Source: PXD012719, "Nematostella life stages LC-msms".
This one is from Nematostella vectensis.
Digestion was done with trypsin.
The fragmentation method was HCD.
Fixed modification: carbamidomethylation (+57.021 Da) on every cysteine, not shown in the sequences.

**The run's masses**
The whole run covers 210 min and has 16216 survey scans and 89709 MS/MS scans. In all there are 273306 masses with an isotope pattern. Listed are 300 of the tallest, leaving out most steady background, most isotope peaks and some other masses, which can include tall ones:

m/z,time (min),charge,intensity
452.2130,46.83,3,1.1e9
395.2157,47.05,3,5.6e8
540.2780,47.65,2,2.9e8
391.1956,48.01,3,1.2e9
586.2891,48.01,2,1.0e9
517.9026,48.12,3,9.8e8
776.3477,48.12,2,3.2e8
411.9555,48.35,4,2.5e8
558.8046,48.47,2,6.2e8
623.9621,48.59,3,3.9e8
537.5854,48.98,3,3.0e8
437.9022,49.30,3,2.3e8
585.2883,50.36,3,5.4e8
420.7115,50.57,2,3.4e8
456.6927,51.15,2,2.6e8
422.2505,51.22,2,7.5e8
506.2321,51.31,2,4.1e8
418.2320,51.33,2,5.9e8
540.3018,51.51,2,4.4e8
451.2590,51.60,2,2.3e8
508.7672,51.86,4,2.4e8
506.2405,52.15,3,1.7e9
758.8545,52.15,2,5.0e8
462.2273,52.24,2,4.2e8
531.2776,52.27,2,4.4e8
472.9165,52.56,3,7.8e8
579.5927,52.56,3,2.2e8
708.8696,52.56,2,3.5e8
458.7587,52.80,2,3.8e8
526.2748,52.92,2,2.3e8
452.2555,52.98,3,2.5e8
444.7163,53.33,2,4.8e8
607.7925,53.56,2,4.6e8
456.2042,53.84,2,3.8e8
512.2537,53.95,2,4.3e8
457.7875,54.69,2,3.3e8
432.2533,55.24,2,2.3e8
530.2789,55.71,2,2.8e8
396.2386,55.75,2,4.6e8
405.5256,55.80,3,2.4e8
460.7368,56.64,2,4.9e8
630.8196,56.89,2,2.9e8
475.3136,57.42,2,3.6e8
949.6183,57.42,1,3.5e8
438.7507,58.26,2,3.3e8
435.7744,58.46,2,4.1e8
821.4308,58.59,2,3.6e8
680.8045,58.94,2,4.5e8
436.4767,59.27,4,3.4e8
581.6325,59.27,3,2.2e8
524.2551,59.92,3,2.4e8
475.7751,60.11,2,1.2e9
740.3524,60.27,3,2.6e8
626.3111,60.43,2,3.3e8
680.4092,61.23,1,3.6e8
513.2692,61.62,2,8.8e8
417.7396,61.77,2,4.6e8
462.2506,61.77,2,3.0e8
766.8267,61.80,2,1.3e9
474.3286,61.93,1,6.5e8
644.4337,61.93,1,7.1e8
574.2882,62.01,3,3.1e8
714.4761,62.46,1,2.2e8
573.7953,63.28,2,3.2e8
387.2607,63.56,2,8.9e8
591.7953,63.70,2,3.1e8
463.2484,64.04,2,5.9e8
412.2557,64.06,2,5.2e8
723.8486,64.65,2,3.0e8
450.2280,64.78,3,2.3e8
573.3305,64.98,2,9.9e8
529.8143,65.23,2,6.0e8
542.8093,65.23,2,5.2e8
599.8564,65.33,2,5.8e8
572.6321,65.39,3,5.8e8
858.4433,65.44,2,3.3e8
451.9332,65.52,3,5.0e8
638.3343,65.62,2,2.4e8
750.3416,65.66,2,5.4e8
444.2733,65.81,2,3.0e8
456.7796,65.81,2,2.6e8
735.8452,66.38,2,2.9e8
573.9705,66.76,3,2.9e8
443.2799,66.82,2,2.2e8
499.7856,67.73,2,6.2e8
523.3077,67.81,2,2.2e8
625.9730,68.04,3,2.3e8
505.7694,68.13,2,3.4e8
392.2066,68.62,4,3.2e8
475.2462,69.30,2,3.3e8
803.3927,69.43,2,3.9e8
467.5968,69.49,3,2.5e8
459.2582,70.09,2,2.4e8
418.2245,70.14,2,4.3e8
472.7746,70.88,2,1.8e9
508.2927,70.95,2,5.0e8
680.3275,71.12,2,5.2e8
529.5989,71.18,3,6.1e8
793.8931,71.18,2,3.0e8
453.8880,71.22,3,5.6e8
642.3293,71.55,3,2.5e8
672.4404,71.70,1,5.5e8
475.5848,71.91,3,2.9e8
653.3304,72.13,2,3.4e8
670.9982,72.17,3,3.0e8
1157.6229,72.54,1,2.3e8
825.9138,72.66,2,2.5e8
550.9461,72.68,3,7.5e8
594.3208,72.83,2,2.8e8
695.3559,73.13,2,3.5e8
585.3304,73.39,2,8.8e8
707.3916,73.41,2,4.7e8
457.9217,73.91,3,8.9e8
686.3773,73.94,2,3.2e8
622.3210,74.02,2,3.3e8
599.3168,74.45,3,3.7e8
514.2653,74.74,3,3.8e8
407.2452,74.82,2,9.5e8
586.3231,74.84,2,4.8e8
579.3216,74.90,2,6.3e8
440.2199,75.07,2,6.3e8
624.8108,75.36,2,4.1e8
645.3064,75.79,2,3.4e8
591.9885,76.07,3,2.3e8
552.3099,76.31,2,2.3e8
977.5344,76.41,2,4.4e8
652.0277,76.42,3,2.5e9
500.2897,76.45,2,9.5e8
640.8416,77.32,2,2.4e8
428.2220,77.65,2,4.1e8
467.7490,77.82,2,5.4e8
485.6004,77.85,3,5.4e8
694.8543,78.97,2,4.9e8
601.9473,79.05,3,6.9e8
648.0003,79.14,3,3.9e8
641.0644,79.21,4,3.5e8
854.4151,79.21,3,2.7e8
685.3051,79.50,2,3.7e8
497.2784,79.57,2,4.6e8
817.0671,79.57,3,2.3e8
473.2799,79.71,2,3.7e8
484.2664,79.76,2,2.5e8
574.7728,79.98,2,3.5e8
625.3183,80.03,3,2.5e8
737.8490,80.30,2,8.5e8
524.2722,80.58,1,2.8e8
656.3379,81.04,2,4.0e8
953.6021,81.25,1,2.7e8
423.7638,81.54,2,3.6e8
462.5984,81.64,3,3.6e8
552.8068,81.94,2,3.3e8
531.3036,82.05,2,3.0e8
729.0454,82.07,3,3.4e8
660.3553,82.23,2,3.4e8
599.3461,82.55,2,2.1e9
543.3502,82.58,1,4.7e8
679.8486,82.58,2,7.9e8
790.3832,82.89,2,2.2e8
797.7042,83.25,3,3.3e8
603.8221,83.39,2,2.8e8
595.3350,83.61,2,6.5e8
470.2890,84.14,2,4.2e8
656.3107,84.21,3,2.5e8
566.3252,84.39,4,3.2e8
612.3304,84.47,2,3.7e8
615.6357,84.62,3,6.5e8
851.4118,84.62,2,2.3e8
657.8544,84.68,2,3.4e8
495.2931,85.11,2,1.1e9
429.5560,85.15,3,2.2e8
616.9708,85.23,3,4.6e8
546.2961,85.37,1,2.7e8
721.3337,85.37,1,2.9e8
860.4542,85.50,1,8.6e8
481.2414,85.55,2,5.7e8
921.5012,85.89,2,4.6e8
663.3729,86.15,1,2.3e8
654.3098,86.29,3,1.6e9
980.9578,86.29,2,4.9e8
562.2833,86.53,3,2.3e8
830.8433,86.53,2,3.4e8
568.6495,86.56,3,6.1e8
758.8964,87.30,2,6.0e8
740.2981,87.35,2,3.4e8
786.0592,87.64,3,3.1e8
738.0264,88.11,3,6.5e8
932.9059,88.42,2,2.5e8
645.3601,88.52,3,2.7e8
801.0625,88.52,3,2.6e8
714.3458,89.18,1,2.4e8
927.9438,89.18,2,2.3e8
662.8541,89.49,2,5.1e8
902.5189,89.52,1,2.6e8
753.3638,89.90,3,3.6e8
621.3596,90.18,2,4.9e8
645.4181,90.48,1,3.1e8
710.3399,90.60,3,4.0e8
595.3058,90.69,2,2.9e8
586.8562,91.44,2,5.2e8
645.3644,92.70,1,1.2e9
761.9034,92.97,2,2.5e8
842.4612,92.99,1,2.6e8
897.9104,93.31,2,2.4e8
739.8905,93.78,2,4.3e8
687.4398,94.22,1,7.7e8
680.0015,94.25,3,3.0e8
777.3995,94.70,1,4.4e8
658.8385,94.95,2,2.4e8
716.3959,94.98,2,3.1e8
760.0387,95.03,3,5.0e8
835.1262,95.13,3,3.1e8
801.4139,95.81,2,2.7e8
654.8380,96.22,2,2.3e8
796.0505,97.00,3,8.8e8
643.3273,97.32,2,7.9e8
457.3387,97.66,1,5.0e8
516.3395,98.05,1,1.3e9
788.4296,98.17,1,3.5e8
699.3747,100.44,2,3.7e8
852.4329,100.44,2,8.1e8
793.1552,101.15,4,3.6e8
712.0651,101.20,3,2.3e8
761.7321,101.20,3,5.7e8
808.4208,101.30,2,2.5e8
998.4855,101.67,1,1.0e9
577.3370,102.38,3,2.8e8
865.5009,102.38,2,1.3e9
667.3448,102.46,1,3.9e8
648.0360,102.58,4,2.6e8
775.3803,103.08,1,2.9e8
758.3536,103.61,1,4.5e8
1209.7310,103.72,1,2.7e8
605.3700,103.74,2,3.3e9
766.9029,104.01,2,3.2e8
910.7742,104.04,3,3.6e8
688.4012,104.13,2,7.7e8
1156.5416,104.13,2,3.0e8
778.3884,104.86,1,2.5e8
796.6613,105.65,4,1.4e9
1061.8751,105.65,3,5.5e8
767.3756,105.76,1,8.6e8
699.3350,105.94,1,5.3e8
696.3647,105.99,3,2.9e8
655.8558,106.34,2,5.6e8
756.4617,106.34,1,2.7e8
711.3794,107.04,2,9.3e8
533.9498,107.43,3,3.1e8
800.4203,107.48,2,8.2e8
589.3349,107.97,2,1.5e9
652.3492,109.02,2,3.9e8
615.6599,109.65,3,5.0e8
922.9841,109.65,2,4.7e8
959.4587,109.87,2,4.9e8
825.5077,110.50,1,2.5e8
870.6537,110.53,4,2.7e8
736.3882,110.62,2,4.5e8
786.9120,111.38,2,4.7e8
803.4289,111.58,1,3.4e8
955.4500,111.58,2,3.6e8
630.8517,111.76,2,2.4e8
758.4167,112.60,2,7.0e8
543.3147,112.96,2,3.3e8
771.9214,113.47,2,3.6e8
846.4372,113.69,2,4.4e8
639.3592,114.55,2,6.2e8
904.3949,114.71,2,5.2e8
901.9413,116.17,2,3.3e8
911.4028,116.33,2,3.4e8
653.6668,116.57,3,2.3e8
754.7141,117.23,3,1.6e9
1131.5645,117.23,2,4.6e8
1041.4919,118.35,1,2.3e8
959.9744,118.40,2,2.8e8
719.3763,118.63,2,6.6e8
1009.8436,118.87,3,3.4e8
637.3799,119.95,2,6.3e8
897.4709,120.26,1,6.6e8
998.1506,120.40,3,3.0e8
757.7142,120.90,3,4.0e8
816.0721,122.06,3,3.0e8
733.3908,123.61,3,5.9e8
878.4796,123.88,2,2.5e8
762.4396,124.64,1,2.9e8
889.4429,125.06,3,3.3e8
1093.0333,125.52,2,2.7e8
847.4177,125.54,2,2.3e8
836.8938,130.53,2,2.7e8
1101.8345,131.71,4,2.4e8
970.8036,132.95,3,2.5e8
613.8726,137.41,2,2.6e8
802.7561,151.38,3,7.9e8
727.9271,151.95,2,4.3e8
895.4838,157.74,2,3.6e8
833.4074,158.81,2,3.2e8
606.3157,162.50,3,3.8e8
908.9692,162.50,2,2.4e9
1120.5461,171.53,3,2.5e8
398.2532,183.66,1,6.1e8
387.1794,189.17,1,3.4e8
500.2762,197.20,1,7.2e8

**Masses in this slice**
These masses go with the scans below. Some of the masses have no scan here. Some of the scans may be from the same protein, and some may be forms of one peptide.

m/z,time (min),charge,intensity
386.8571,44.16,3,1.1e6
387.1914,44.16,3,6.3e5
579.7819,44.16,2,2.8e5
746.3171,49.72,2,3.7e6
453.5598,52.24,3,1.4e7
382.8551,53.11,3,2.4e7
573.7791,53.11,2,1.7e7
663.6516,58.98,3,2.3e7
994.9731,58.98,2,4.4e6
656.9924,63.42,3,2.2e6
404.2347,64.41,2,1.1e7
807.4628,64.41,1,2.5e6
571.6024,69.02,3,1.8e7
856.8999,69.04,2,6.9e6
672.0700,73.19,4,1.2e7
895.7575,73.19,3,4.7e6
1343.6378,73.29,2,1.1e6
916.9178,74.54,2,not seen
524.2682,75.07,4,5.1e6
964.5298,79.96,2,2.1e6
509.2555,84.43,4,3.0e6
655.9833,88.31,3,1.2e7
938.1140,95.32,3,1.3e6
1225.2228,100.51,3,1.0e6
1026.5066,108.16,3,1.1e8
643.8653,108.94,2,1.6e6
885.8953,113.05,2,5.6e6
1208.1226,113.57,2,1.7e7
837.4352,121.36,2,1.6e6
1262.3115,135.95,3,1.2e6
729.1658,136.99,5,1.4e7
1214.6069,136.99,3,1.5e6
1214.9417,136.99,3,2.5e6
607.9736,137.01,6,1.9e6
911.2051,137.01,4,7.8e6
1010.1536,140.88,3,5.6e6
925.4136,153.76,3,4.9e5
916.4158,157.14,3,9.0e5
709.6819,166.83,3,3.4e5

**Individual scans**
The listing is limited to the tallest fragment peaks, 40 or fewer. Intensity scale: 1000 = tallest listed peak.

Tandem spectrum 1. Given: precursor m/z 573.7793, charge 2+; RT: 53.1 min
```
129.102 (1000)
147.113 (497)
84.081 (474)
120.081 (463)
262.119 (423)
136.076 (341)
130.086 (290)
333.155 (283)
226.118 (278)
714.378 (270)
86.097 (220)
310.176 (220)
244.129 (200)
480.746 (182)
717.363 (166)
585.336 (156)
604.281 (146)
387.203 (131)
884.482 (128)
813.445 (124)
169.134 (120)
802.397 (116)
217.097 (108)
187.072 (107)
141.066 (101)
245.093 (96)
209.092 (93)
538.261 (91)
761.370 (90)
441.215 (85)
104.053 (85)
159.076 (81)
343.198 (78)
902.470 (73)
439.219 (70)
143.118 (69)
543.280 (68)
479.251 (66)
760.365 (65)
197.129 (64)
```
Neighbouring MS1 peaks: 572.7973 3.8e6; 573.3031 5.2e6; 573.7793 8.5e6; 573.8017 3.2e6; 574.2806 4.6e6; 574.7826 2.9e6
Annotated peaks:
ion	m/z
immonium K-NH3	84.081
immonium L/I	86.097
immonium M	104.053
y1-H2O	129.102
y1-NH3	130.086
immonium Y	136.076
y1	147.113
a2	159.076
b2	187.072
y2	310.176
y3	441.215
y7++	480.746
y8++	538.261
b5	543.280
y4	604.281
y5	717.363
Proposed peptides:
#1 ADDKLYMYK, 0.99
From: Calreticulin (NEMVEDRAFT_v1g61368, A7RK57)

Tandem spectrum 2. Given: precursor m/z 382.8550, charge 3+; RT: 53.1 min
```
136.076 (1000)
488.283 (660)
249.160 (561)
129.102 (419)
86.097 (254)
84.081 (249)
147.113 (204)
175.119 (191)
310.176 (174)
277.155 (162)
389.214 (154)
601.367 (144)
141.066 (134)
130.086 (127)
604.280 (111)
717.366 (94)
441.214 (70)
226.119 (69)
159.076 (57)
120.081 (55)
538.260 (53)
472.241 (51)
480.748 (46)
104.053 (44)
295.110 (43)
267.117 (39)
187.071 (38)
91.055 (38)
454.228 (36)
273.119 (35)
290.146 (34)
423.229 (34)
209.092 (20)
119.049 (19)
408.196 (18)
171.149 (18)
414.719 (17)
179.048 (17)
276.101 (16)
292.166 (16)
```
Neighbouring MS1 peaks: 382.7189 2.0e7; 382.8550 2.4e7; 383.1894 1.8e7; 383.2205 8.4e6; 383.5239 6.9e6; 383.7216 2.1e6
The same neutral mass as scan 1, at another charge and at about the same time. The peaks in common include that scan's b2, y1, y2, y3, y4, y5, y7++ and y8++.
Annotated peaks:
ion	m/z
immonium K-NH3	84.081
immonium L/I	86.097
immonium M	104.053
y1-H2O	129.102
y1-NH3	130.086
immonium Y	136.076
y1	147.113
a2	159.076
b2	187.071
LY-CO internal	249.160
YM-CO internal	267.117
LY internal	277.155
y2-H2O	292.166
YM internal	295.110
y2	310.176
LYM internal	408.196
y6-NH3++	414.719
y6++	423.229
y3	441.214
DDKL internal	472.241
y7++	480.748
y8++	538.260
y4	604.280
y5	717.366
Proposed peptides:
#1 ADDKLYMYK, 0.99
From: Calreticulin (NEMVEDRAFT_v1g61368, A7RK57)

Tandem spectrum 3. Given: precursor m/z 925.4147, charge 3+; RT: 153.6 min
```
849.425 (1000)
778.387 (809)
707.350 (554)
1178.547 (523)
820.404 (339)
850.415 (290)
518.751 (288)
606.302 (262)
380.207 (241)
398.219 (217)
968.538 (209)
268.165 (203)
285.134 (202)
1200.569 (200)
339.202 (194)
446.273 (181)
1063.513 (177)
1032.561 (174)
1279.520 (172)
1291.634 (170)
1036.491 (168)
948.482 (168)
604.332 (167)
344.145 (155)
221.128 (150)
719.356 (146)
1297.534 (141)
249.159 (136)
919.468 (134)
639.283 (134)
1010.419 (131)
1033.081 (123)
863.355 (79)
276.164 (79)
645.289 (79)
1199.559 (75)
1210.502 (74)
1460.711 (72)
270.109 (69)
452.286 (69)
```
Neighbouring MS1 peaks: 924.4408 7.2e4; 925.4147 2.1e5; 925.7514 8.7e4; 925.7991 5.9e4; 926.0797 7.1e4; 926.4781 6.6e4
Annotated peaks:
ion	m/z
y2	276.164
IDD internal	344.145
y4	446.273
y5	606.302
y6	707.350
y7	778.387
y8	849.425
b9	863.355
b10	1010.419
y10	1063.513
y11	1178.547
b12	1210.502
b13-H2O	1279.520
y12	1291.634
b13	1297.534
Proposed peptides:
#1 GFGGPQGMMFAESWIDDVAATCGLTR, 0.99
From: Aldehyde oxidase/xanthine dehydrogenase a/b hammerhead domain-containing protein (NEMVEDRAFT_v1g246845, A7SQY6)

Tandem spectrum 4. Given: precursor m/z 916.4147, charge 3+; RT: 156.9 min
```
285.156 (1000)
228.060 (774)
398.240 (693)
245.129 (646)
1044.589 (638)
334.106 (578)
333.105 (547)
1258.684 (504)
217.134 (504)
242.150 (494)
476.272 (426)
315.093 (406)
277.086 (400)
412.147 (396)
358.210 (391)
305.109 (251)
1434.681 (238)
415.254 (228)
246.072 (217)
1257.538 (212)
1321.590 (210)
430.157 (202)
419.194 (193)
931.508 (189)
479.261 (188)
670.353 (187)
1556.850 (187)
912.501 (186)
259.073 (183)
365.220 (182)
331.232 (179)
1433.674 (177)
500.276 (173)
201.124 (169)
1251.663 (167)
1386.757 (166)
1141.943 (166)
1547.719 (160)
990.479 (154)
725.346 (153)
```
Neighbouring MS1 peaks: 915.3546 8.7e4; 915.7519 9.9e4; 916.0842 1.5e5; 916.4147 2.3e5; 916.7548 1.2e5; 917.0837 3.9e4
Annotated peaks: nothing assigned
Proposed peptides: no peptide assigned

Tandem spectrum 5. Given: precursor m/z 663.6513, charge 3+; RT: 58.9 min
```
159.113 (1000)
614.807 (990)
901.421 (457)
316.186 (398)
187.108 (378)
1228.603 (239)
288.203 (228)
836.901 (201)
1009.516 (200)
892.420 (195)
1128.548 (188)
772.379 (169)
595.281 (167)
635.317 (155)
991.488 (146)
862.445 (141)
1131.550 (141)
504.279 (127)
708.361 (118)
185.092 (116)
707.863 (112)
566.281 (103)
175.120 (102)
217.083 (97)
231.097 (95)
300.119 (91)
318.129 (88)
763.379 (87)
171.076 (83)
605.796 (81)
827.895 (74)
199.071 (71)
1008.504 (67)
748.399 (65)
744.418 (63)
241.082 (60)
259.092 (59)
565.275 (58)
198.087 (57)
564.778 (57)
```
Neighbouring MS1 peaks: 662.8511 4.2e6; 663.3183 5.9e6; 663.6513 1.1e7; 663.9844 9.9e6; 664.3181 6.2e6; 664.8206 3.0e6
Annotated peaks:
ion	m/z
y1	175.120
b3-H2O	198.087
y2	288.203
EST-H2O internal	300.119
EST internal	318.129
y11++	566.281
y12-H2O++	605.796
y12++	614.807
y6	744.418
y11	1131.550
y12	1228.603
Proposed peptides:
#1 GASESTEVPGGGSEGYHVLR, 0.90
From: PDZ GRASP-type domain-containing protein (NEMVEDRAFT_v1g80798, A7RGG6)

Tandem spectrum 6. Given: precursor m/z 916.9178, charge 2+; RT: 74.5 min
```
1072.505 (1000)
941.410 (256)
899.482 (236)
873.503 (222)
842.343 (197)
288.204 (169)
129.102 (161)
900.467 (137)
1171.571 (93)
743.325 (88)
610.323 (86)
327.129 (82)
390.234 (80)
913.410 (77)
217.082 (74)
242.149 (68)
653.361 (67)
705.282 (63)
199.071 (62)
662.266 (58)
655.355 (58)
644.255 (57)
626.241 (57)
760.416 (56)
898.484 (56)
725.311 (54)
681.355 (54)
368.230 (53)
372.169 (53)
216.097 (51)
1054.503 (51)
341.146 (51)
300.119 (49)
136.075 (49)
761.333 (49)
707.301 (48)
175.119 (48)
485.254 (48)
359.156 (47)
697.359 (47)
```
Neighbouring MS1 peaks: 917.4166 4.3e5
Annotated peaks:
ion	m/z
immonium Y	136.075
b3	216.097
b4-H2O	327.129
y3	368.230
b7-H2O	644.255
b7	662.266
b8-H2O	743.325
b8	761.333
y11-H2O	1054.503
y11	1072.505
y12	1171.571
Proposed peptides:
#1 GASESTEVPGGGSEGYHVL, 0.60
From: PDZ GRASP-type domain-containing protein (NEMVEDRAFT_v1g80798, A7RGG6), if the peptide is right

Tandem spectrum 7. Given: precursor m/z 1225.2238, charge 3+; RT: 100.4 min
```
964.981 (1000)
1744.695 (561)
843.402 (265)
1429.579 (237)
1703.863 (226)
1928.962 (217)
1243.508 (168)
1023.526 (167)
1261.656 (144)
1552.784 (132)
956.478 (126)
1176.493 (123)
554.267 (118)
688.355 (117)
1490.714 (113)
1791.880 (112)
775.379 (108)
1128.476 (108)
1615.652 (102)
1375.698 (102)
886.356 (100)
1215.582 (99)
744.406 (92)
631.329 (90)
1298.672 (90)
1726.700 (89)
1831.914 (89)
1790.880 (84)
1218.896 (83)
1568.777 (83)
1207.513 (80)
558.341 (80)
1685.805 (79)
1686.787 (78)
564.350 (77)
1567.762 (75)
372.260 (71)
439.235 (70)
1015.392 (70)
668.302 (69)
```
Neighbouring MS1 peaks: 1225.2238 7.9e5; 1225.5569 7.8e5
Annotated peaks:
ion	m/z
y3	372.260
PPMI internal	439.235
PPMID internal	554.267
y4	558.341
y10++	631.329
PPMIDN internal	668.302
y11++	688.355
y6	744.406
b7	886.356
y16-NH3++	956.478
y16++	964.981
b8	1015.392
b9	1128.476
y20++	1215.582
p-H2O+++	1218.896
b10	1243.508
y10	1261.656
y11	1375.698
b12	1429.579
y12	1490.714
b13	1615.652
b14-H2O	1726.700
b14	1744.695
y15	1831.914
y16	1928.962
Proposed peptides:
#1 KPEDWDDEIDGEWEPPMIDNPEYKGEWKPK selected as M+1, 0.90
From: Calreticulin (NEMVEDRAFT_v1g61368, A7RK57)

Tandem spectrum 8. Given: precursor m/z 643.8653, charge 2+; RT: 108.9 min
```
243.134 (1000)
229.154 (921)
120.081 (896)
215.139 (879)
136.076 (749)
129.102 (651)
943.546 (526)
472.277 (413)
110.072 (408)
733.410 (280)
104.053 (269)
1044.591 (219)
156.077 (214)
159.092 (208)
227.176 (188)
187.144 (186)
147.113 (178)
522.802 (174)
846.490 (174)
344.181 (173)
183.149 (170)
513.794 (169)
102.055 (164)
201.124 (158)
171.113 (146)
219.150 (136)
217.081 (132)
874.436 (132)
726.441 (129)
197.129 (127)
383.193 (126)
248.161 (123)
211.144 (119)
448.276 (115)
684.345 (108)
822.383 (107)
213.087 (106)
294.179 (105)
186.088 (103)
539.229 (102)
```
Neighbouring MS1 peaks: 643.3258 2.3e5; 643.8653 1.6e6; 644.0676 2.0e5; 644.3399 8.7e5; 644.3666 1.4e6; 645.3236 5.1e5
Annotated peaks: nothing assigned
Proposed peptides: unidentified

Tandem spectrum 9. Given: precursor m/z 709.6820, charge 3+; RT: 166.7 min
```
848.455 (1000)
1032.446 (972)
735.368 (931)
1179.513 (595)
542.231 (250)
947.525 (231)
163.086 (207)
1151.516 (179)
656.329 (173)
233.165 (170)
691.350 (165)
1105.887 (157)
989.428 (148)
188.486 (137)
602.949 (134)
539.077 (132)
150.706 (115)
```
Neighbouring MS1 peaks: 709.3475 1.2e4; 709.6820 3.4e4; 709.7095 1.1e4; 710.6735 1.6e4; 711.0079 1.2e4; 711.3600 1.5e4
Annotated peaks: nothing assigned
Proposed peptides: unassigned

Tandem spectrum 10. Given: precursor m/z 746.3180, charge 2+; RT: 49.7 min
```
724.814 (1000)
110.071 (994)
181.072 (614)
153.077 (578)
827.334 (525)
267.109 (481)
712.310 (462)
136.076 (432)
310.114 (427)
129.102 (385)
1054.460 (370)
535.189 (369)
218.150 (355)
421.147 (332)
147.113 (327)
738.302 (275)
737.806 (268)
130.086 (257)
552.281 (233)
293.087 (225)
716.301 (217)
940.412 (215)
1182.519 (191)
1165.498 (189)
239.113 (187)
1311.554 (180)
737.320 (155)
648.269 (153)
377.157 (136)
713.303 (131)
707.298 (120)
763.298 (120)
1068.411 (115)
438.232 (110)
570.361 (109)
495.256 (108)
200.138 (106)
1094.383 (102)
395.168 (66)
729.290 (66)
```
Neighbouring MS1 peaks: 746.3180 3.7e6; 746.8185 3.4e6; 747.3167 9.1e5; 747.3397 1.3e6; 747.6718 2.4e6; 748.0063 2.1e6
Annotated peaks:
ion	m/z
immonium H	110.071
y1-H2O	129.102
y1-NH3	130.086
immonium Y	136.076
y1	147.113
a1	153.077
b1	181.072
y2-H2O	200.138
y2	218.150
b2	310.114
b3-NH3	421.147
y4	438.232
y5	495.256
b4-NH3	535.189
y6	552.281
b5-NH3	648.269
y7	712.310
p-NH3++	737.806
p-NH3++ isotope	738.302
b6-NH3	763.298
y8	827.334
y9	940.412
y10	1054.460
y11-NH3	1165.498
y11	1182.519
y12	1311.554
Proposed peptides:
#1 (+43.01)-HEQNIDCGGGYAK, 0.90
From: Calreticulin (NEMVEDRAFT_v1g61368, A7RK57)

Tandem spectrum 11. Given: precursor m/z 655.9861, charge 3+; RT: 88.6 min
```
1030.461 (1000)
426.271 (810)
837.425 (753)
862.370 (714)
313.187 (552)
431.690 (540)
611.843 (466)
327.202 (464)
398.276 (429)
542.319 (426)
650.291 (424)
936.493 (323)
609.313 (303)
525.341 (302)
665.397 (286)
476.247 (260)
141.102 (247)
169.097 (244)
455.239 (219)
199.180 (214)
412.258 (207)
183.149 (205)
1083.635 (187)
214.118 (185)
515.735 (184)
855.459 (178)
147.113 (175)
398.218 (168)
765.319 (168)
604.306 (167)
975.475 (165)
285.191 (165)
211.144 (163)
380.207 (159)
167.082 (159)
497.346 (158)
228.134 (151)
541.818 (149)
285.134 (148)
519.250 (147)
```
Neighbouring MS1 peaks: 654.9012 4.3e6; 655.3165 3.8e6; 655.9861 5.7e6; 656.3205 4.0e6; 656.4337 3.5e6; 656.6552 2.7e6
Annotated peaks:
ion	m/z
PA-CO internal	141.102
PA internal	169.097
b2	285.134
b3-H2O	380.207
b3	398.218
y8++	431.690
b4	455.239
y10++	515.735
y5	519.250
b6	609.313
y6	650.291
y7	765.319
b8	837.425
y8	862.370
b9	936.493
y10	1030.461
Proposed peptides:
#1 HFIGPGLDVPAPDMGTGER, 0.99
From: Glutamate dehydrogenase (NEMVEDRAFT_v1g243194, A7S6F3)

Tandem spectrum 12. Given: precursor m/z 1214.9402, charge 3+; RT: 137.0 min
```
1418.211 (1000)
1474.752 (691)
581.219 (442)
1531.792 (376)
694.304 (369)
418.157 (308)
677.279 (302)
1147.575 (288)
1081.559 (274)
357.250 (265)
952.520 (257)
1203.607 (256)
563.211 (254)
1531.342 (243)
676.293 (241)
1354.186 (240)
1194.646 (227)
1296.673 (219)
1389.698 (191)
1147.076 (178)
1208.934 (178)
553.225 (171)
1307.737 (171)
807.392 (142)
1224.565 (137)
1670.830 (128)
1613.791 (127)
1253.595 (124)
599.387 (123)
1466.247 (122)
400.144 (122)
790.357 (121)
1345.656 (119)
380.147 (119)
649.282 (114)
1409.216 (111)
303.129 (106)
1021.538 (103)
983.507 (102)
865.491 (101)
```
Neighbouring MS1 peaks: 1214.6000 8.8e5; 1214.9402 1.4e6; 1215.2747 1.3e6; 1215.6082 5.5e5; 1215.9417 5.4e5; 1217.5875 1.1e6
Annotated peaks:
ion	m/z
b3	303.129
y3	357.250
TDY internal	380.147
b4-H2O	400.144
b4	418.157
a5	553.225
b5-H2O	563.211
b5	581.219
y5	599.387
b6-H2O	676.293
b6-NH3	677.279
b6	694.304
b7-NH3	790.357
b7	807.392
y7	865.491
y8	952.520
y9	1081.559
y19++	1147.076
y30+++	1147.575
y10	1194.646
y20++	1203.607
p-NH3+++	1208.934
y22++	1296.673
y11	1307.737
b24++	1345.656
y23++	1354.186
y24++	1389.698
y25-H2O++	1409.216
y25++	1418.211
y26-NH3++	1466.247
y26++	1474.752
Proposed peptides:
#1 SNTDYIIGADSVLHESEDLFQLIESHENKPLK selected as M+1, 0.99
From: PDZ GRASP-type domain-containing protein (NEMVEDRAFT_v1g80798, A7RGG6)

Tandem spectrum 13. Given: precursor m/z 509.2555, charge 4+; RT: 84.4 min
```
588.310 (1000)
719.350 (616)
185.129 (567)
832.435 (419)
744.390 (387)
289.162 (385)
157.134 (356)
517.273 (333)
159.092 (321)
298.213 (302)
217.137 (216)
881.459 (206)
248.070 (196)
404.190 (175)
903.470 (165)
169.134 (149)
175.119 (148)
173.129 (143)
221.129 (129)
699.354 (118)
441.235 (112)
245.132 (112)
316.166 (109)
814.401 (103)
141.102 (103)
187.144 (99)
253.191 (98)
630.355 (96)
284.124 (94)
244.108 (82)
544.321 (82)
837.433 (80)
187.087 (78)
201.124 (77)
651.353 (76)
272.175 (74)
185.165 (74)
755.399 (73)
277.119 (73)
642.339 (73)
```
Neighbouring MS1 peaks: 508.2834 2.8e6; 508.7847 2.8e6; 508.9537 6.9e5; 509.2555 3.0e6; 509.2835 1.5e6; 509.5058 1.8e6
Annotated peaks:
ion	m/z
immonium W	159.092
y1	175.119
b2	248.070
y8++	441.235
y5	544.321
y12-H2O++	642.339
y12++	651.353
y7	744.390
y15++	837.433
y8	881.459
Proposed peptides:
#1 SCLWGEALVHHAEAQVAR, 0.90
From: Hcy-binding domain-containing protein (NEMVEDRAFT_v1g178461, A7RIN5)

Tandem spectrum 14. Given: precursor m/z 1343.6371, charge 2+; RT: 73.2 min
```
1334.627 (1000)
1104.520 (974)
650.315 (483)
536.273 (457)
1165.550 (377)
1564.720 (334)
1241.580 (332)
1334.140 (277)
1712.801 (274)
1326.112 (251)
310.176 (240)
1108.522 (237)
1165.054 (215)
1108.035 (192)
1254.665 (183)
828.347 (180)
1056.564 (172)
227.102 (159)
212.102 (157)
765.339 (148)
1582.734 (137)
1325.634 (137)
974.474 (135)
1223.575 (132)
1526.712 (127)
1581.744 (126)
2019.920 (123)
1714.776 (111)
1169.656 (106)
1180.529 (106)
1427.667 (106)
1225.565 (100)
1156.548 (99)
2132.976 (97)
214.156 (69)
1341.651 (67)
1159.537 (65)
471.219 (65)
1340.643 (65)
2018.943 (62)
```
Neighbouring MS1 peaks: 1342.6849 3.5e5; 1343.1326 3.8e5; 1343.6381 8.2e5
Annotated peaks:
ion	m/z
NP internal	212.102
a2	214.156
PE internal	227.102
y2	310.176
b4	471.219
y4	536.273
y5	650.315
y6	765.339
b7-NH3	828.347
y9	1104.520
y18++	1108.035
y19-NH3++	1156.548
b10	1159.537
y19++	1165.054
y19++ isotope	1165.550
y10-H2O	1223.575
y10	1241.580
p-H2O++	1334.140
p-NH3++	1334.627
y11	1340.643
y11 isotope	1341.651
b12-NH3	1427.667
y12	1526.712
b13-NH3	1564.720
b13	1581.744
b13 isotope	1582.734
y14	1712.801
b17-NH3	2018.943
b18-NH3	2132.976
Proposed peptides:
#1 QIDNPNYKGEWVHPEIDNPEYK selected as M+1, 0.99
From: Calreticulin (NEMVEDRAFT_v1g61368, A7RK57)

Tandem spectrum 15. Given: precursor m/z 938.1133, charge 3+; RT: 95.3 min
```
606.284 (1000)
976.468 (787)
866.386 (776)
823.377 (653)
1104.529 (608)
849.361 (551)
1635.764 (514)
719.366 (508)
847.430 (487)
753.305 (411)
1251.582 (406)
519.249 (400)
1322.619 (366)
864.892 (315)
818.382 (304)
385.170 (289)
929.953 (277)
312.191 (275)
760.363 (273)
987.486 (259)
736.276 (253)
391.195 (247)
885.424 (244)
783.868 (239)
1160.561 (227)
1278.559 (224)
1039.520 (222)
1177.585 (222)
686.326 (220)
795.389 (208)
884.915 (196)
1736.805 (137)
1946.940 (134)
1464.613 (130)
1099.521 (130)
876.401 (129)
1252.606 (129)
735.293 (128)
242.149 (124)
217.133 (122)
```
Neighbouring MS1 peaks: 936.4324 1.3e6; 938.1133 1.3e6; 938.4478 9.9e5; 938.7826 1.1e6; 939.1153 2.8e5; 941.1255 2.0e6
Annotated peaks:
ion	m/z
QI internal	242.149
PIT internal	312.191
PSEA internal	385.170
y3	391.195
y5	519.249
y6	606.284
y7	719.366
b7-H2O	735.293
b7	753.305
y15++	818.382
y8	847.430
b8	866.386
y9	976.468
y10	1104.529
b11	1177.585
y11	1251.582
y12	1322.619
y15	1635.764
y16	1736.805
y18	1946.940
Proposed peptides:
#1 (+43.01)-HFGGSSHIPITPSEAFQEQISGASER, 0.85
From: Glutamate dehydrogenase (NEMVEDRAFT_v1g243194, A7S6F3)

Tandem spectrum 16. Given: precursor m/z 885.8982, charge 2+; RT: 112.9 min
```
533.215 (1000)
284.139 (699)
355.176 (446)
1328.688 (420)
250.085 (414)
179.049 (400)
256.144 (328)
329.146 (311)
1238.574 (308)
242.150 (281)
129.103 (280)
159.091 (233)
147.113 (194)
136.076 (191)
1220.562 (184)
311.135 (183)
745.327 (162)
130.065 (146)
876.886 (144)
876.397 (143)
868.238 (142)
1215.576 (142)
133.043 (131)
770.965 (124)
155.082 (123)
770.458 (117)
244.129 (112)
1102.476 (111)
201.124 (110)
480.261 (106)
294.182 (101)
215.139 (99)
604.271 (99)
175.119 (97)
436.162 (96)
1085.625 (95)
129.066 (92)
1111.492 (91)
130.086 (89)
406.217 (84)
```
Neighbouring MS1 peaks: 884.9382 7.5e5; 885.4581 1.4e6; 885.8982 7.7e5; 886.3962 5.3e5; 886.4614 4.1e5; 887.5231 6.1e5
Annotated peaks:
ion	m/z
y1-H2O	129.103
y1-NH3	130.086
y1	147.113
immonium W	159.091
y2	294.182
y3	480.261
p-H2O++	876.397
p-NH3++	876.886
y9	1111.492
Proposed peptides:
#1 QQGPFTNAEMADWFK selected as M+1, 0.45
#2 QQ(+0.98)GPFTNAEMADWFK, 0.25
The extra dalton could be deamidation or an isotope peak.
From: GYF domain-containing protein (NEMVEDRAFT_v1g247227, A7SSZ9), if the peptide is right

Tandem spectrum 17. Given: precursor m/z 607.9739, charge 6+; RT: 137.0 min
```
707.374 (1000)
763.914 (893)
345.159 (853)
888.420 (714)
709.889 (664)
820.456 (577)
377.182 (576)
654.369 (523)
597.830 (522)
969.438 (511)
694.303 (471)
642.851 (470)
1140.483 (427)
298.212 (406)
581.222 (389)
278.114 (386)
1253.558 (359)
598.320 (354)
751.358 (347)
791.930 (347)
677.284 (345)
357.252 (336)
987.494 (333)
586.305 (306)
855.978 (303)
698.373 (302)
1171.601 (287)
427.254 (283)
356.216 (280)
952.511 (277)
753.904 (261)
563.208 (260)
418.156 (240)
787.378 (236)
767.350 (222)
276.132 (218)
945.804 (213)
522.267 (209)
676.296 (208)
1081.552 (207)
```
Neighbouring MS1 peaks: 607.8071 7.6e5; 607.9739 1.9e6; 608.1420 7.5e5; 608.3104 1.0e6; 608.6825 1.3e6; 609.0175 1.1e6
Annotated peaks:
ion	m/z
LIE internal	356.216
y3	357.252
b4	418.156
b5-H2O	563.208
b5	581.222
y10++	597.830
y11++	654.369
b6-H2O	676.296
b6-NH3	677.284
b6	694.303
y12-NH3++	709.889
y13++	791.930
y25+++	945.804
y8	952.511
y9	1081.552
Proposed peptides:
#1 SNTDYIIGADSVLHESEDLFQLIESHENKPLK selected as M+1, 0.90
From: PDZ GRASP-type domain-containing protein (NEMVEDRAFT_v1g80798, A7RGG6)

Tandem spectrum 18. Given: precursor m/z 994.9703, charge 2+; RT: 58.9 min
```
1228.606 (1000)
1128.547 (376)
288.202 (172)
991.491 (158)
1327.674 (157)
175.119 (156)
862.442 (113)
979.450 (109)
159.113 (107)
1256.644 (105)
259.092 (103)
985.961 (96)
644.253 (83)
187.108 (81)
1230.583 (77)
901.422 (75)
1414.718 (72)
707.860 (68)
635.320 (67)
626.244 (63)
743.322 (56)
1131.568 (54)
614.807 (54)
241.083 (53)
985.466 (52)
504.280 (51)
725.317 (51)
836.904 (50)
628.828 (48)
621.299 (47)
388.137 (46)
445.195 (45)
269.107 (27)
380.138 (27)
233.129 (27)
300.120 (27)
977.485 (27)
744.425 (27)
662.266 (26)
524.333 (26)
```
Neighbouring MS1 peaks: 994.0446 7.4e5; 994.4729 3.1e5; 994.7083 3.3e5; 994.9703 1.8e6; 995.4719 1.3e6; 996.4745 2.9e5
Same neutral mass as scan 5, in a different charge state and at about the same time. The peaks in common include scan 5's y1, y2, y6, y11, y12 and y12++.
Annotated peaks:
ion	m/z
y1	175.119
y2	288.202
y4	524.333
y12++	614.807
b7-H2O	644.253
b7	662.266
b8-H2O	743.322
y6	744.425
p-H2O++	985.961
y11	1131.568
y12	1228.606
y13	1327.674
Proposed peptides:
#1 GASESTEVPGGGSEGYHVLR, 0.90
From: PDZ GRASP-type domain-containing protein (NEMVEDRAFT_v1g80798, A7RGG6)

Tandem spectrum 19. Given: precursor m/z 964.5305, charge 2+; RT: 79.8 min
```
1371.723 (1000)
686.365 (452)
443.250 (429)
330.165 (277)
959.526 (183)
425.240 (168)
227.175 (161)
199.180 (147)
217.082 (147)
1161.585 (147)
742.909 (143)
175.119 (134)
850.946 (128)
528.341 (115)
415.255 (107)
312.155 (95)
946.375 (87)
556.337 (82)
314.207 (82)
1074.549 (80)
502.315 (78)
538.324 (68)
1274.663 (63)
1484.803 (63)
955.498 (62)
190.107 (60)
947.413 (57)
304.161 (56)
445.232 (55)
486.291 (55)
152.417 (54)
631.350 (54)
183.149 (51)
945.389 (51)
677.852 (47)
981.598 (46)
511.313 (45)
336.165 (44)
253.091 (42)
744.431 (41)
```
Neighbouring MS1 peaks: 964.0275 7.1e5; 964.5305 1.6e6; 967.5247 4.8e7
Annotated peaks:
ion	m/z
y1	175.119
a2	199.180
SE internal	217.082
b2	227.175
LSE-H2O internal	312.155
b3	314.207
LSE internal	330.165
a4	415.255
b4-H2O	425.240
b4	443.250
y4	502.315
a5	528.341
b5-H2O	538.324
b5	556.337
y5	631.350
y12-NH3++	677.852
y12++	686.365
y13++	742.909
y6	744.431
y15++	850.946
y8	959.526
y9	1074.549
y10	1161.585
y11	1274.663
y12	1371.723
y13	1484.803
Proposed peptides:
#1 ILSELPLSDSQLEAQKR selected as M+1, 0.99
From: Pleiotropic regulator 1 (NEMVEDRAFT_v1g247133, A7SSI1)

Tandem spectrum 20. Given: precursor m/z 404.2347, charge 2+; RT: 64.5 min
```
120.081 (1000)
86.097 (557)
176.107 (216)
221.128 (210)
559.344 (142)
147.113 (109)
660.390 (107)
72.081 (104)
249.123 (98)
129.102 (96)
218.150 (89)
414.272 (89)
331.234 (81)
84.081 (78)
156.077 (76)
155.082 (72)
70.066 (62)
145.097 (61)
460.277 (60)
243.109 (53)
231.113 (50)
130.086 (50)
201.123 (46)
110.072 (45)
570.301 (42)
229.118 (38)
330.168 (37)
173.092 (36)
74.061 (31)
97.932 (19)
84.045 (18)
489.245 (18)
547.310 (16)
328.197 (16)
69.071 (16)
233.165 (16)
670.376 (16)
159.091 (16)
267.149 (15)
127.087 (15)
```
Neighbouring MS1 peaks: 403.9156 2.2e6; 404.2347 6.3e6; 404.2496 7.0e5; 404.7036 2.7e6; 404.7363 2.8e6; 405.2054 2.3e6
Annotated peaks:
ion	m/z
immonium V	72.081
immonium T	74.061
immonium E-H2O	84.045
immonium K-NH3	84.081
immonium L/I	86.097
immonium F	120.081
y1-H2O	129.102
y1-NH3	130.086
y1	147.113
y2-NH3	201.123
y2	218.150
a2	221.128
VE internal	229.118
b2-H2O	231.113
b2	249.123
y3	331.234
y4	460.277
y5	559.344
y6	660.390
Proposed peptides:
#1 FTVELAK, 0.99
From: Glutamate dehydrogenase (NEMVEDRAFT_v1g243194, A7S6F3)

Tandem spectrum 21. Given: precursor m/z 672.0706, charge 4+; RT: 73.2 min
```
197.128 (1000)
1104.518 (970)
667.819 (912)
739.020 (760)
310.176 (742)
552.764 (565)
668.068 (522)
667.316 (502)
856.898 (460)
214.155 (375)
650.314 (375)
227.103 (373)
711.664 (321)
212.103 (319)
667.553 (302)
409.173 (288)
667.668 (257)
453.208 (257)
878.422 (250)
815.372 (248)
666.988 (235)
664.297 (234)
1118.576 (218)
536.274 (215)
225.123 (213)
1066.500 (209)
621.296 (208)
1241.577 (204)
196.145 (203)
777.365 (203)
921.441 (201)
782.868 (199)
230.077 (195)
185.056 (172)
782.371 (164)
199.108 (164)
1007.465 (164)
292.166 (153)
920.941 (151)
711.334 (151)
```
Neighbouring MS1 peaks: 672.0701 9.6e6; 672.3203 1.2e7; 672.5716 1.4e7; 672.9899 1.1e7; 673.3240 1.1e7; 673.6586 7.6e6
Annotated peaks:
ion	m/z
PE-CO internal	199.108
NP internal	212.103
a2	214.155
b2-NH3	225.123
PE internal	227.103
DN internal	230.077
y2-H2O	292.166
y2	310.176
b4-H2O	453.208
y4	536.274
y9++	552.764
y10++	621.296
y5	650.314
b6-H2O	664.297
p-NH3++++	667.819
p-NH3++++ isotope	668.068
y18+++	739.020
b13-H2O++	782.371
b13-NH3++	782.868
y20+++	815.372
y14++	856.898
y7	878.422
y15++	920.941
y15++ isotope	921.441
y8	1007.465
b18-H2O++	1066.500
y9	1104.518
y10	1241.577
Proposed peptides:
#1 QIDNPNYKGEWVHPEIDNPEYK, 0.99
From: Calreticulin (NEMVEDRAFT_v1g61368, A7RK57)

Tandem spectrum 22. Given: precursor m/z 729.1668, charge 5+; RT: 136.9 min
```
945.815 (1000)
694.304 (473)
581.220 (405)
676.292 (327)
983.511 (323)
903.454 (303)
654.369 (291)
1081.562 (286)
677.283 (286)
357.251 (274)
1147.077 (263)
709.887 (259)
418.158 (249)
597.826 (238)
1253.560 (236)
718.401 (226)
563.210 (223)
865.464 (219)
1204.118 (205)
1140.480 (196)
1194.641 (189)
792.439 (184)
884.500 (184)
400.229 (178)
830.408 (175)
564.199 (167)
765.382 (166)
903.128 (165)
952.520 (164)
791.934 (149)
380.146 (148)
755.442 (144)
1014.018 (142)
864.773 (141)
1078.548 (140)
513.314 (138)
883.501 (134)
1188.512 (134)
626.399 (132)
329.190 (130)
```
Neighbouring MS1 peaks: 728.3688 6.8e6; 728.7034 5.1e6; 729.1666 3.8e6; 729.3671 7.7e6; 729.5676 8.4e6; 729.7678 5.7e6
Annotated peaks:
ion	m/z
y3	357.251
TDY internal	380.146
b4	418.158
b5-H2O	563.210
b5-NH3	564.199
b5	581.220
y10++	597.826
y11++	654.369
b6-H2O	676.292
b6-NH3	677.283
b6	694.304
y12-NH3++	709.887
y12++	718.401
y13++	791.934
y13++ isotope	792.439
y22+++	864.773
y23+++	903.128
y23+++ isotope	903.454
y25+++	945.815
y8	952.520
y26+++	983.511
y17++	1014.018
y18++	1078.548
y9	1081.562
y19++	1147.077
y10	1194.641
Proposed peptides:
#1 SNTDYIIGADSVLHESEDLFQLIESHENKPLK, 0.99
From: PDZ GRASP-type domain-containing protein (NEMVEDRAFT_v1g80798, A7RGG6)

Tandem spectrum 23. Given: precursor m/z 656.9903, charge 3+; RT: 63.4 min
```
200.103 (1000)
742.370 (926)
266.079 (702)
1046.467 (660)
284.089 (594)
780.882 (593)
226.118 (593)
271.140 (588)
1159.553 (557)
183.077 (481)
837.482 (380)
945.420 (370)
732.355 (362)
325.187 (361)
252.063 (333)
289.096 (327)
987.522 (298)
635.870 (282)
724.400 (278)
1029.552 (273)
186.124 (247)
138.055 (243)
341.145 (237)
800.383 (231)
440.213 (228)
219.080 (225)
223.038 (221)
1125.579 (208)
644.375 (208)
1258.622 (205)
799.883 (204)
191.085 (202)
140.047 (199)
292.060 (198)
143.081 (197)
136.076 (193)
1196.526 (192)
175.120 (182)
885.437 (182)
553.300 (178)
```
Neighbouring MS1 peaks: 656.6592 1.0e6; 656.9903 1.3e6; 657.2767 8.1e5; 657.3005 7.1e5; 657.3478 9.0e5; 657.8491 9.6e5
Annotated peaks:
ion	m/z
y1	175.120
b2-NH3	183.077
y3-H2O++	186.124
b2	200.103
b3	271.140
PQV internal	325.187
DPQ internal	341.145
VDPQ internal	440.213
y13++	742.370
y14++	799.883
y14++ isotope	800.383
y8	945.420
y9	1046.467
y10	1159.553
y11	1258.622
Proposed peptides:
#1 AQAVDPQVITGSHDCTIR selected as M+1, 0.99
From: Pleiotropic regulator 1 (NEMVEDRAFT_v1g247133, A7SSI1)

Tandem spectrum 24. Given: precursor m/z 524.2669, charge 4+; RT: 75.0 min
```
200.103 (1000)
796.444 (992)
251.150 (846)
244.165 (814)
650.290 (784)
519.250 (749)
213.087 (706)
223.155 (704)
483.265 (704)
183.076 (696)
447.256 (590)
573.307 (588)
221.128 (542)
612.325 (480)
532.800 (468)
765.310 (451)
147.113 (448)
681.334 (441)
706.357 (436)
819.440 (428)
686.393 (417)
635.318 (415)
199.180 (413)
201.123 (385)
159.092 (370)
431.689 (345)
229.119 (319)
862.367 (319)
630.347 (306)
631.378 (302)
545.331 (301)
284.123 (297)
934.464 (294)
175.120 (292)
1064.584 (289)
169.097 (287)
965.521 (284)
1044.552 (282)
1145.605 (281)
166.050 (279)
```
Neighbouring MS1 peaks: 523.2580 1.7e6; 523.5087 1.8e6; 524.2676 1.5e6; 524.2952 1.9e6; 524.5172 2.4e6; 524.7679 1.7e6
Compared with scan 11, this peptide measures about 128.10 Da heavier. Recurring here: that scan's y5, y6, y7, y8 and y8++. Moved by the same mass: that scan's b8 to 965.521 (b9 here), b9 to 1064.584 (b10 here).
Annotated peaks:
ion	m/z
y1	175.120
APD internal	284.123
y8++	431.689
b9++	483.265
y5	519.250
b10++	532.800
y6	650.290
y7	765.310
y8	862.367
b9	965.521
b10	1064.584
Proposed peptides:
#1 KHFIGPGLDVPAPDMGTGER, 0.90
From: Glutamate dehydrogenase (NEMVEDRAFT_v1g243194, A7S6F3)

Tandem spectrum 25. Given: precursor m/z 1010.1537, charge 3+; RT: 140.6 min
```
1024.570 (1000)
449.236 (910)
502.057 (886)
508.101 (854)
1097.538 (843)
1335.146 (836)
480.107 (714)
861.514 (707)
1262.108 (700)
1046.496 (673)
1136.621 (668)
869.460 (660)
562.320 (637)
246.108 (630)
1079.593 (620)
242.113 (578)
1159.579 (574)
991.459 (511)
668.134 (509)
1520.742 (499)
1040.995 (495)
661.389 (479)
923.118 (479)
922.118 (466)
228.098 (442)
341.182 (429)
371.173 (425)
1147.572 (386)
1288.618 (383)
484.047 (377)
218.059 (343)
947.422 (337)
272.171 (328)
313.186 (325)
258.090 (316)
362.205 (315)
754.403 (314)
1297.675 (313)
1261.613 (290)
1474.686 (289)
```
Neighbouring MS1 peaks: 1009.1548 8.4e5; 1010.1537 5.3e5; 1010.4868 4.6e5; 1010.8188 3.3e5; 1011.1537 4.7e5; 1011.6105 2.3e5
Annotated peaks:
ion	m/z
b3-H2O	228.098
b3	246.108
b4-H2O	341.182
TIF internal	362.205
y17++	991.459
y18++	1040.995
y19++	1097.538
y22++	1261.613
y22++ isotope	1262.108
y23++	1335.146
Proposed peptides:
#1 SGTIFDNVLVTDSVEHAEQFAKETFDK selected as M+1, 0.55
#2 SGTIFDN(+0.98)VLVTDSVEHAEQFAKETFDK, 0.05
The extra dalton could be deamidation or an isotope peak.
From: Calreticulin (NEMVEDRAFT_v1g61368, A7RK57), if the peptide is right

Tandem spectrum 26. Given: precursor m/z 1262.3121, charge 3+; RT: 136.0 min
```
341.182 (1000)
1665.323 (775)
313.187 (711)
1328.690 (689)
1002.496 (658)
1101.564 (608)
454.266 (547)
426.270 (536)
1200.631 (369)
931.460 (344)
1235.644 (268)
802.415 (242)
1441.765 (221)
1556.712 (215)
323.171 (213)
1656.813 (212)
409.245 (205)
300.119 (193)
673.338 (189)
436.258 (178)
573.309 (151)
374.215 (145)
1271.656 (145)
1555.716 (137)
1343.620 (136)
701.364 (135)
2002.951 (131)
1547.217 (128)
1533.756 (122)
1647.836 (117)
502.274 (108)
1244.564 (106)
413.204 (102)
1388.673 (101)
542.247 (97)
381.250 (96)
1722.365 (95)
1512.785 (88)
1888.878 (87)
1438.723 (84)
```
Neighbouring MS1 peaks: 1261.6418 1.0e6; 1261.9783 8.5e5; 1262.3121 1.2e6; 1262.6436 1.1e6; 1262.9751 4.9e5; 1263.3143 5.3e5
Annotated peaks:
ion	m/z
a4	313.187
b4-H2O	323.171
b4	341.182
y3	374.215
a5	426.270
b5-H2O	436.258
b5	454.266
y4	502.274
y5	573.309
y6	701.364
y7	802.415
y8	931.460
y9	1002.496
y10	1101.564
y11	1200.631
y13	1328.690
y26++	1388.673
y14	1441.765
y31-NH3++	1656.813
y31++	1665.323
Proposed peptides:
#1 SGPVIPDELVFYNHEVTSTGQAIGAVVAETQAQAQR selected as M+2, 0.90
From: Aldehyde oxidase/xanthine dehydrogenase a/b hammerhead domain-containing protein (NEMVEDRAFT_v1g246845, A7SQY6)

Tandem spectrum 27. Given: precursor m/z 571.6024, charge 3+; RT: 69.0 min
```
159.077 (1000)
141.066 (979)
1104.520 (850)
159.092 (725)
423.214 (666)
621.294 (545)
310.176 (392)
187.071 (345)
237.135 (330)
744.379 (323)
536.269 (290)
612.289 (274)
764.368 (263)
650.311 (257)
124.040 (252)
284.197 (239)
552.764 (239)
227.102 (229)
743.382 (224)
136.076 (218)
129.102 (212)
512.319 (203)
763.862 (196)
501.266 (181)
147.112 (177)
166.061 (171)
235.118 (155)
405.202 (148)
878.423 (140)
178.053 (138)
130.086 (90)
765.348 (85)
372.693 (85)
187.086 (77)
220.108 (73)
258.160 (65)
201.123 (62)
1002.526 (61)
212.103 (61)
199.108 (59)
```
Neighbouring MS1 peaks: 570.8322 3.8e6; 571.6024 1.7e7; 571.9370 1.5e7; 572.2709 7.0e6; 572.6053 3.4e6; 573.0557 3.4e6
Relative to scan 21, the neutral mass is about 972.47 Da lighter. The peaks in common include scan 21's y2, y4, y5, y7, y9, y9++ and y10++.
Annotated peaks:
ion	m/z
y1-H2O	129.102
y1-NH3	130.086
immonium Y	136.076
y1	147.112
a2	159.077
immonium W	159.092
b2	187.071
PE-CO internal	199.108
NP internal	212.103
PE internal	227.102
HP internal	235.118
VH internal	237.135
y2	310.176
WVH internal	423.214
y4	536.269
y9++	552.764
y10-H2O++	612.289
y10++	621.294
y5	650.311
y12++	763.862
y12++ isotope	764.368
y6	765.348
y7	878.423
y9	1104.520
Proposed peptides:
#1 GEWVHPEIDNPEYK, 0.99
From: Calreticulin (NEMVEDRAFT_v1g61368, A7RK57)

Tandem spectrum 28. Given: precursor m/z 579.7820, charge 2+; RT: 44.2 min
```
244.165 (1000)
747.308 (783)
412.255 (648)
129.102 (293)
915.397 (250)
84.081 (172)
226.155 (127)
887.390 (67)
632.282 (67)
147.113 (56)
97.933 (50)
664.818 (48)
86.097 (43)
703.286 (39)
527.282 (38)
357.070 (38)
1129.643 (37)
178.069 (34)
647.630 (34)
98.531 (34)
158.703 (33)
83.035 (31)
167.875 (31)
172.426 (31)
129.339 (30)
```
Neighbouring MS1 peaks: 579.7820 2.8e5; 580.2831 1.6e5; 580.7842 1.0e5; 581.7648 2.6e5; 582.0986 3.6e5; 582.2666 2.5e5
Annotated peaks:
ion	m/z
immonium K-NH3	84.081
y1-H2O	129.102
y1	147.113
y2-H2O	226.155
y2	244.165
y4	412.255
y5	527.282
b5	632.282
b6	747.308
b8	915.397
Proposed peptides:
#1 TRVCDDPAPK, 0.90
From: Uncharacterized protein (NEMVEDRAFT_v1g138181, A7SYQ3)

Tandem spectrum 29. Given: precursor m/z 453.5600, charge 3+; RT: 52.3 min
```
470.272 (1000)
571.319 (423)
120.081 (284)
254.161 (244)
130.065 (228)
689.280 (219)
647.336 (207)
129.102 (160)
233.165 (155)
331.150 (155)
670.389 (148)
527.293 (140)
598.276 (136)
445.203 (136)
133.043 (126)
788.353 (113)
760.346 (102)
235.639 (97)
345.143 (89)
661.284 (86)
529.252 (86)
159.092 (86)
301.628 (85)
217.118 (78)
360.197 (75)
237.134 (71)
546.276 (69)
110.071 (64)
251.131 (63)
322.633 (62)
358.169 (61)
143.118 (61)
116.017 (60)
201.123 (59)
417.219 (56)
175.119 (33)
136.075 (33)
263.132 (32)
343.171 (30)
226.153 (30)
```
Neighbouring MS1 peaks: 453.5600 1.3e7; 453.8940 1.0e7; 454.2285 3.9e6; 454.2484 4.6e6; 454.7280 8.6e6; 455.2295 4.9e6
Annotated peaks: nothing assigned
Proposed peptides: unassigned

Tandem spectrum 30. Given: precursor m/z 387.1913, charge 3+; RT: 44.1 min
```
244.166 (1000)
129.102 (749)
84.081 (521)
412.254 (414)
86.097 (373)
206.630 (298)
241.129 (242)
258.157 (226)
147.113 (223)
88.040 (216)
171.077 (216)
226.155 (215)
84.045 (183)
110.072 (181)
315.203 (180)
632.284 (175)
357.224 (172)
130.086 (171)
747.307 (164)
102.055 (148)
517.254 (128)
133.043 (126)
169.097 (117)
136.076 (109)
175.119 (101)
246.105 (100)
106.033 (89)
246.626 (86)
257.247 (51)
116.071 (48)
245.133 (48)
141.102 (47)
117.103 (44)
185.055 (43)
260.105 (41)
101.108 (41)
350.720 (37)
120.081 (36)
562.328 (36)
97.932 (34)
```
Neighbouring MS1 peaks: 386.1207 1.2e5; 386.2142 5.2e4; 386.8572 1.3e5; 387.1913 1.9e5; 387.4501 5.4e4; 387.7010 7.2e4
Annotated peaks:
ion	m/z
immonium K-NH3	84.081
immonium D	88.040
immonium K	101.108
y1-H2O	129.102
y1-NH3	130.086
immonium C(cam)	133.043
PA-CO internal	141.102
y1	147.113
PA internal	169.097
y4++	206.630
y2-H2O	226.155
b2-NH3	241.129
y2	244.166
b2	258.157
VC internal	260.105
y3	315.203
b3	357.224
y4	412.254
b4	517.254
b5	632.284
b6	747.307
Proposed peptides:
#1 TRVCDDPAPK selected as M+1, 0.99
From: Uncharacterized protein (NEMVEDRAFT_v1g138181, A7SYQ3)

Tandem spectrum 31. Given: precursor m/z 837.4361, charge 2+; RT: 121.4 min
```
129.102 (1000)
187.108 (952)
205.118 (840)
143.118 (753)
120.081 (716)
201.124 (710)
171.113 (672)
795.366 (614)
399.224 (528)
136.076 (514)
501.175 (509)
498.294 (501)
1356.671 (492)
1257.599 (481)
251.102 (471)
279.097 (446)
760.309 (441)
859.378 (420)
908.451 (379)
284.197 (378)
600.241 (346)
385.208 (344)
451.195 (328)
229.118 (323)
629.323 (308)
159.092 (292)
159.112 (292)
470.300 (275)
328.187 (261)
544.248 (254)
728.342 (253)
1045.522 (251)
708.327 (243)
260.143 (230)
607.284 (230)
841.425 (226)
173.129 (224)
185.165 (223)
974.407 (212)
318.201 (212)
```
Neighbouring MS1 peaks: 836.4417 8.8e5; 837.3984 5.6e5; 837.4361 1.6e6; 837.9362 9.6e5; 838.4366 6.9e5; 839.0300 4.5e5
Annotated peaks:
ion	m/z
a2	143.118
b2	171.113
y2-H2O	187.108
y2	205.118
b3	284.197
y3	318.201
LDV internal	328.187
b4	399.224
a5	470.300
b5	498.294
PCQD internal	501.175
PCQDV internal	600.241
y9	1045.522
b11	1257.599
b12	1356.671
Proposed peptides:
#1 GILDVMKPCQDVLSV, 0.99
From: Glutamate dehydrogenase (NEMVEDRAFT_v1g243194, A7S6F3)

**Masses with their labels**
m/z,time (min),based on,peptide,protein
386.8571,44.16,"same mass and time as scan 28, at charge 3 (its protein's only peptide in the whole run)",TRVCDDPAPK,Uncharacterized protein (A7SYQ3) (rests on one peptide)
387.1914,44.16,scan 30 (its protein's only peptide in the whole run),TRVCDDPAPK selected as M+1,Uncharacterized protein (A7SYQ3) (rests on one peptide)
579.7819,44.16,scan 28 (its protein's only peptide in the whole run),TRVCDDPAPK,Uncharacterized protein (A7SYQ3) (rests on one peptide)
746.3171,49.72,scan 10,(+43.01)-HEQNIDCGGGYAK,Calreticulin (A7RK57)
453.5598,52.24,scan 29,unknown,-
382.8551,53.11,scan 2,ADDKLYMYK,Calreticulin (A7RK57)
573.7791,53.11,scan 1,ADDKLYMYK,Calreticulin (A7RK57)
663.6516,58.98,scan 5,GASESTEVPGGGSEGYHVLR,PDZ GRASP-type domain-containing protein (A7RGG6)
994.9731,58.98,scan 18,GASESTEVPGGGSEGYHVLR,PDZ GRASP-type domain-containing protein (A7RGG6)
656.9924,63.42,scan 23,AQAVDPQVITGSHDCTIR selected as M+1,Pleiotropic regulator 1 (A7SSI1)
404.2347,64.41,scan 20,FTVELAK,Glutamate dehydrogenase (A7S6F3)
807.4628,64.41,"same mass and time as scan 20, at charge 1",FTVELAK,Glutamate dehydrogenase (A7S6F3)
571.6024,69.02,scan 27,GEWVHPEIDNPEYK,Calreticulin (A7RK57)
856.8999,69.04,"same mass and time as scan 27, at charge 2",GEWVHPEIDNPEYK,Calreticulin (A7RK57)
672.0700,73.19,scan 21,QIDNPNYKGEWVHPEIDNPEYK,Calreticulin (A7RK57)
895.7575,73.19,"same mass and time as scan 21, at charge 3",QIDNPNYKGEWVHPEIDNPEYK,Calreticulin (A7RK57)
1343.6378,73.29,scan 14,QIDNPNYKGEWVHPEIDNPEYK selected as M+1,Calreticulin (A7RK57)
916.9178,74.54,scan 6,GASESTEVPGGGSEGYHVL (uncertain),"PDZ GRASP-type domain-containing protein (A7RGG6), if the peptide is right"
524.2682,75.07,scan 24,KHFIGPGLDVPAPDMGTGER,Glutamate dehydrogenase (A7S6F3)
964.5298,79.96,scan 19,ILSELPLSDSQLEAQKR selected as M+1,Pleiotropic regulator 1 (A7SSI1)
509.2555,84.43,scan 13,SCLWGEALVHHAEAQVAR,Hcy-binding domain-containing protein (A7RIN5)
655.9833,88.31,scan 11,HFIGPGLDVPAPDMGTGER,Glutamate dehydrogenase (A7S6F3)
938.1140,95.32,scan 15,(+43.01)-HFGGSSHIPITPSEAFQEQISGASER,Glutamate dehydrogenase (A7S6F3)
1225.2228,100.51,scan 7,KPEDWDDEIDGEWEPPMIDNPEYKGEWKPK selected as M+1,Calreticulin (A7RK57)
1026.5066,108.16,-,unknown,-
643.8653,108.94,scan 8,unknown,-
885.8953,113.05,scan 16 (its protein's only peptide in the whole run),QQGPFTNAEMADWFK selected as M+1 (only a guess),"GYF domain-containing protein (A7SSZ9), if the peptide is right (rests on one peptide)"
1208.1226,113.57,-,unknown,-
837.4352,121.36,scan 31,GILDVMKPCQDVLSV,Glutamate dehydrogenase (A7S6F3)
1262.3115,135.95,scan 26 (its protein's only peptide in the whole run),SGPVIPDELVFYNHEVTSTGQAIGAVVAETQAQAQR selected as M+2,Aldehyde oxidase/xanthine dehydrogenase a/b hammerhead domain-containing protein (A7SQY6) (rests on one peptide)
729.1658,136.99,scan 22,SNTDYIIGADSVLHESEDLFQLIESHENKPLK,PDZ GRASP-type domain-containing protein (A7RGG6)
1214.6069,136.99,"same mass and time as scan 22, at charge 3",SNTDYIIGADSVLHESEDLFQLIESHENKPLK,PDZ GRASP-type domain-containing protein (A7RGG6)
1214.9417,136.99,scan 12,SNTDYIIGADSVLHESEDLFQLIESHENKPLK selected as M+1,PDZ GRASP-type domain-containing protein (A7RGG6)
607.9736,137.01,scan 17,SNTDYIIGADSVLHESEDLFQLIESHENKPLK selected as M+1,PDZ GRASP-type domain-containing protein (A7RGG6)
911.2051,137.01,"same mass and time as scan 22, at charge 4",SNTDYIIGADSVLHESEDLFQLIESHENKPLK,PDZ GRASP-type domain-containing protein (A7RGG6)
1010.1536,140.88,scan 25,SGTIFDNVLVTDSVEHAEQFAKETFDK selected as M+1 (uncertain),"Calreticulin (A7RK57), if the peptide is right"
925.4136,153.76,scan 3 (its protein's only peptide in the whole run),GFGGPQGMMFAESWIDDVAATCGLTR,Aldehyde oxidase/xanthine dehydrogenase a/b hammerhead domain-containing protein (A7SQY6) (rests on one peptide)
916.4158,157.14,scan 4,unknown,-
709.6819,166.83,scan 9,unknown,-

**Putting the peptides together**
- Scans 1, 2, 7, 10, 14, 21 and 27: 5 peptides of Calreticulin (NEMVEDRAFT_v1g61368, A7RK57). These scans cover residues 70-82 and 220-280 of its 366 residues. Scan 25 may belong here too.
- Scans 3 and 26: 2 peptides of Aldehyde oxidase/xanthine dehydrogenase a/b hammerhead domain-containing protein (NEMVEDRAFT_v1g246845, A7SQY6). These scans cover residues 40-75 and 308-333 of its 724 residues.
- Scans 5, 12, 17, 18 and 22: 2 peptides of PDZ GRASP-type domain-containing protein (NEMVEDRAFT_v1g80798, A7RGG6). These scans cover residues 2-21 and 131-162 of its 205 residues. Scan 6 may belong here too.
- Scans 11, 15, 20, 24 and 31: 5 peptides of Glutamate dehydrogenase (NEMVEDRAFT_v1g243194, A7S6F3). These scans cover residues 87-101, 188-214 and 460-485 of its 540 residues.
- Scans 19 and 23: 2 peptides of Pleiotropic regulator 1 (NEMVEDRAFT_v1g247133, A7SSI1). These scans cover residues 124-140 and 343-360 of its 519 residues.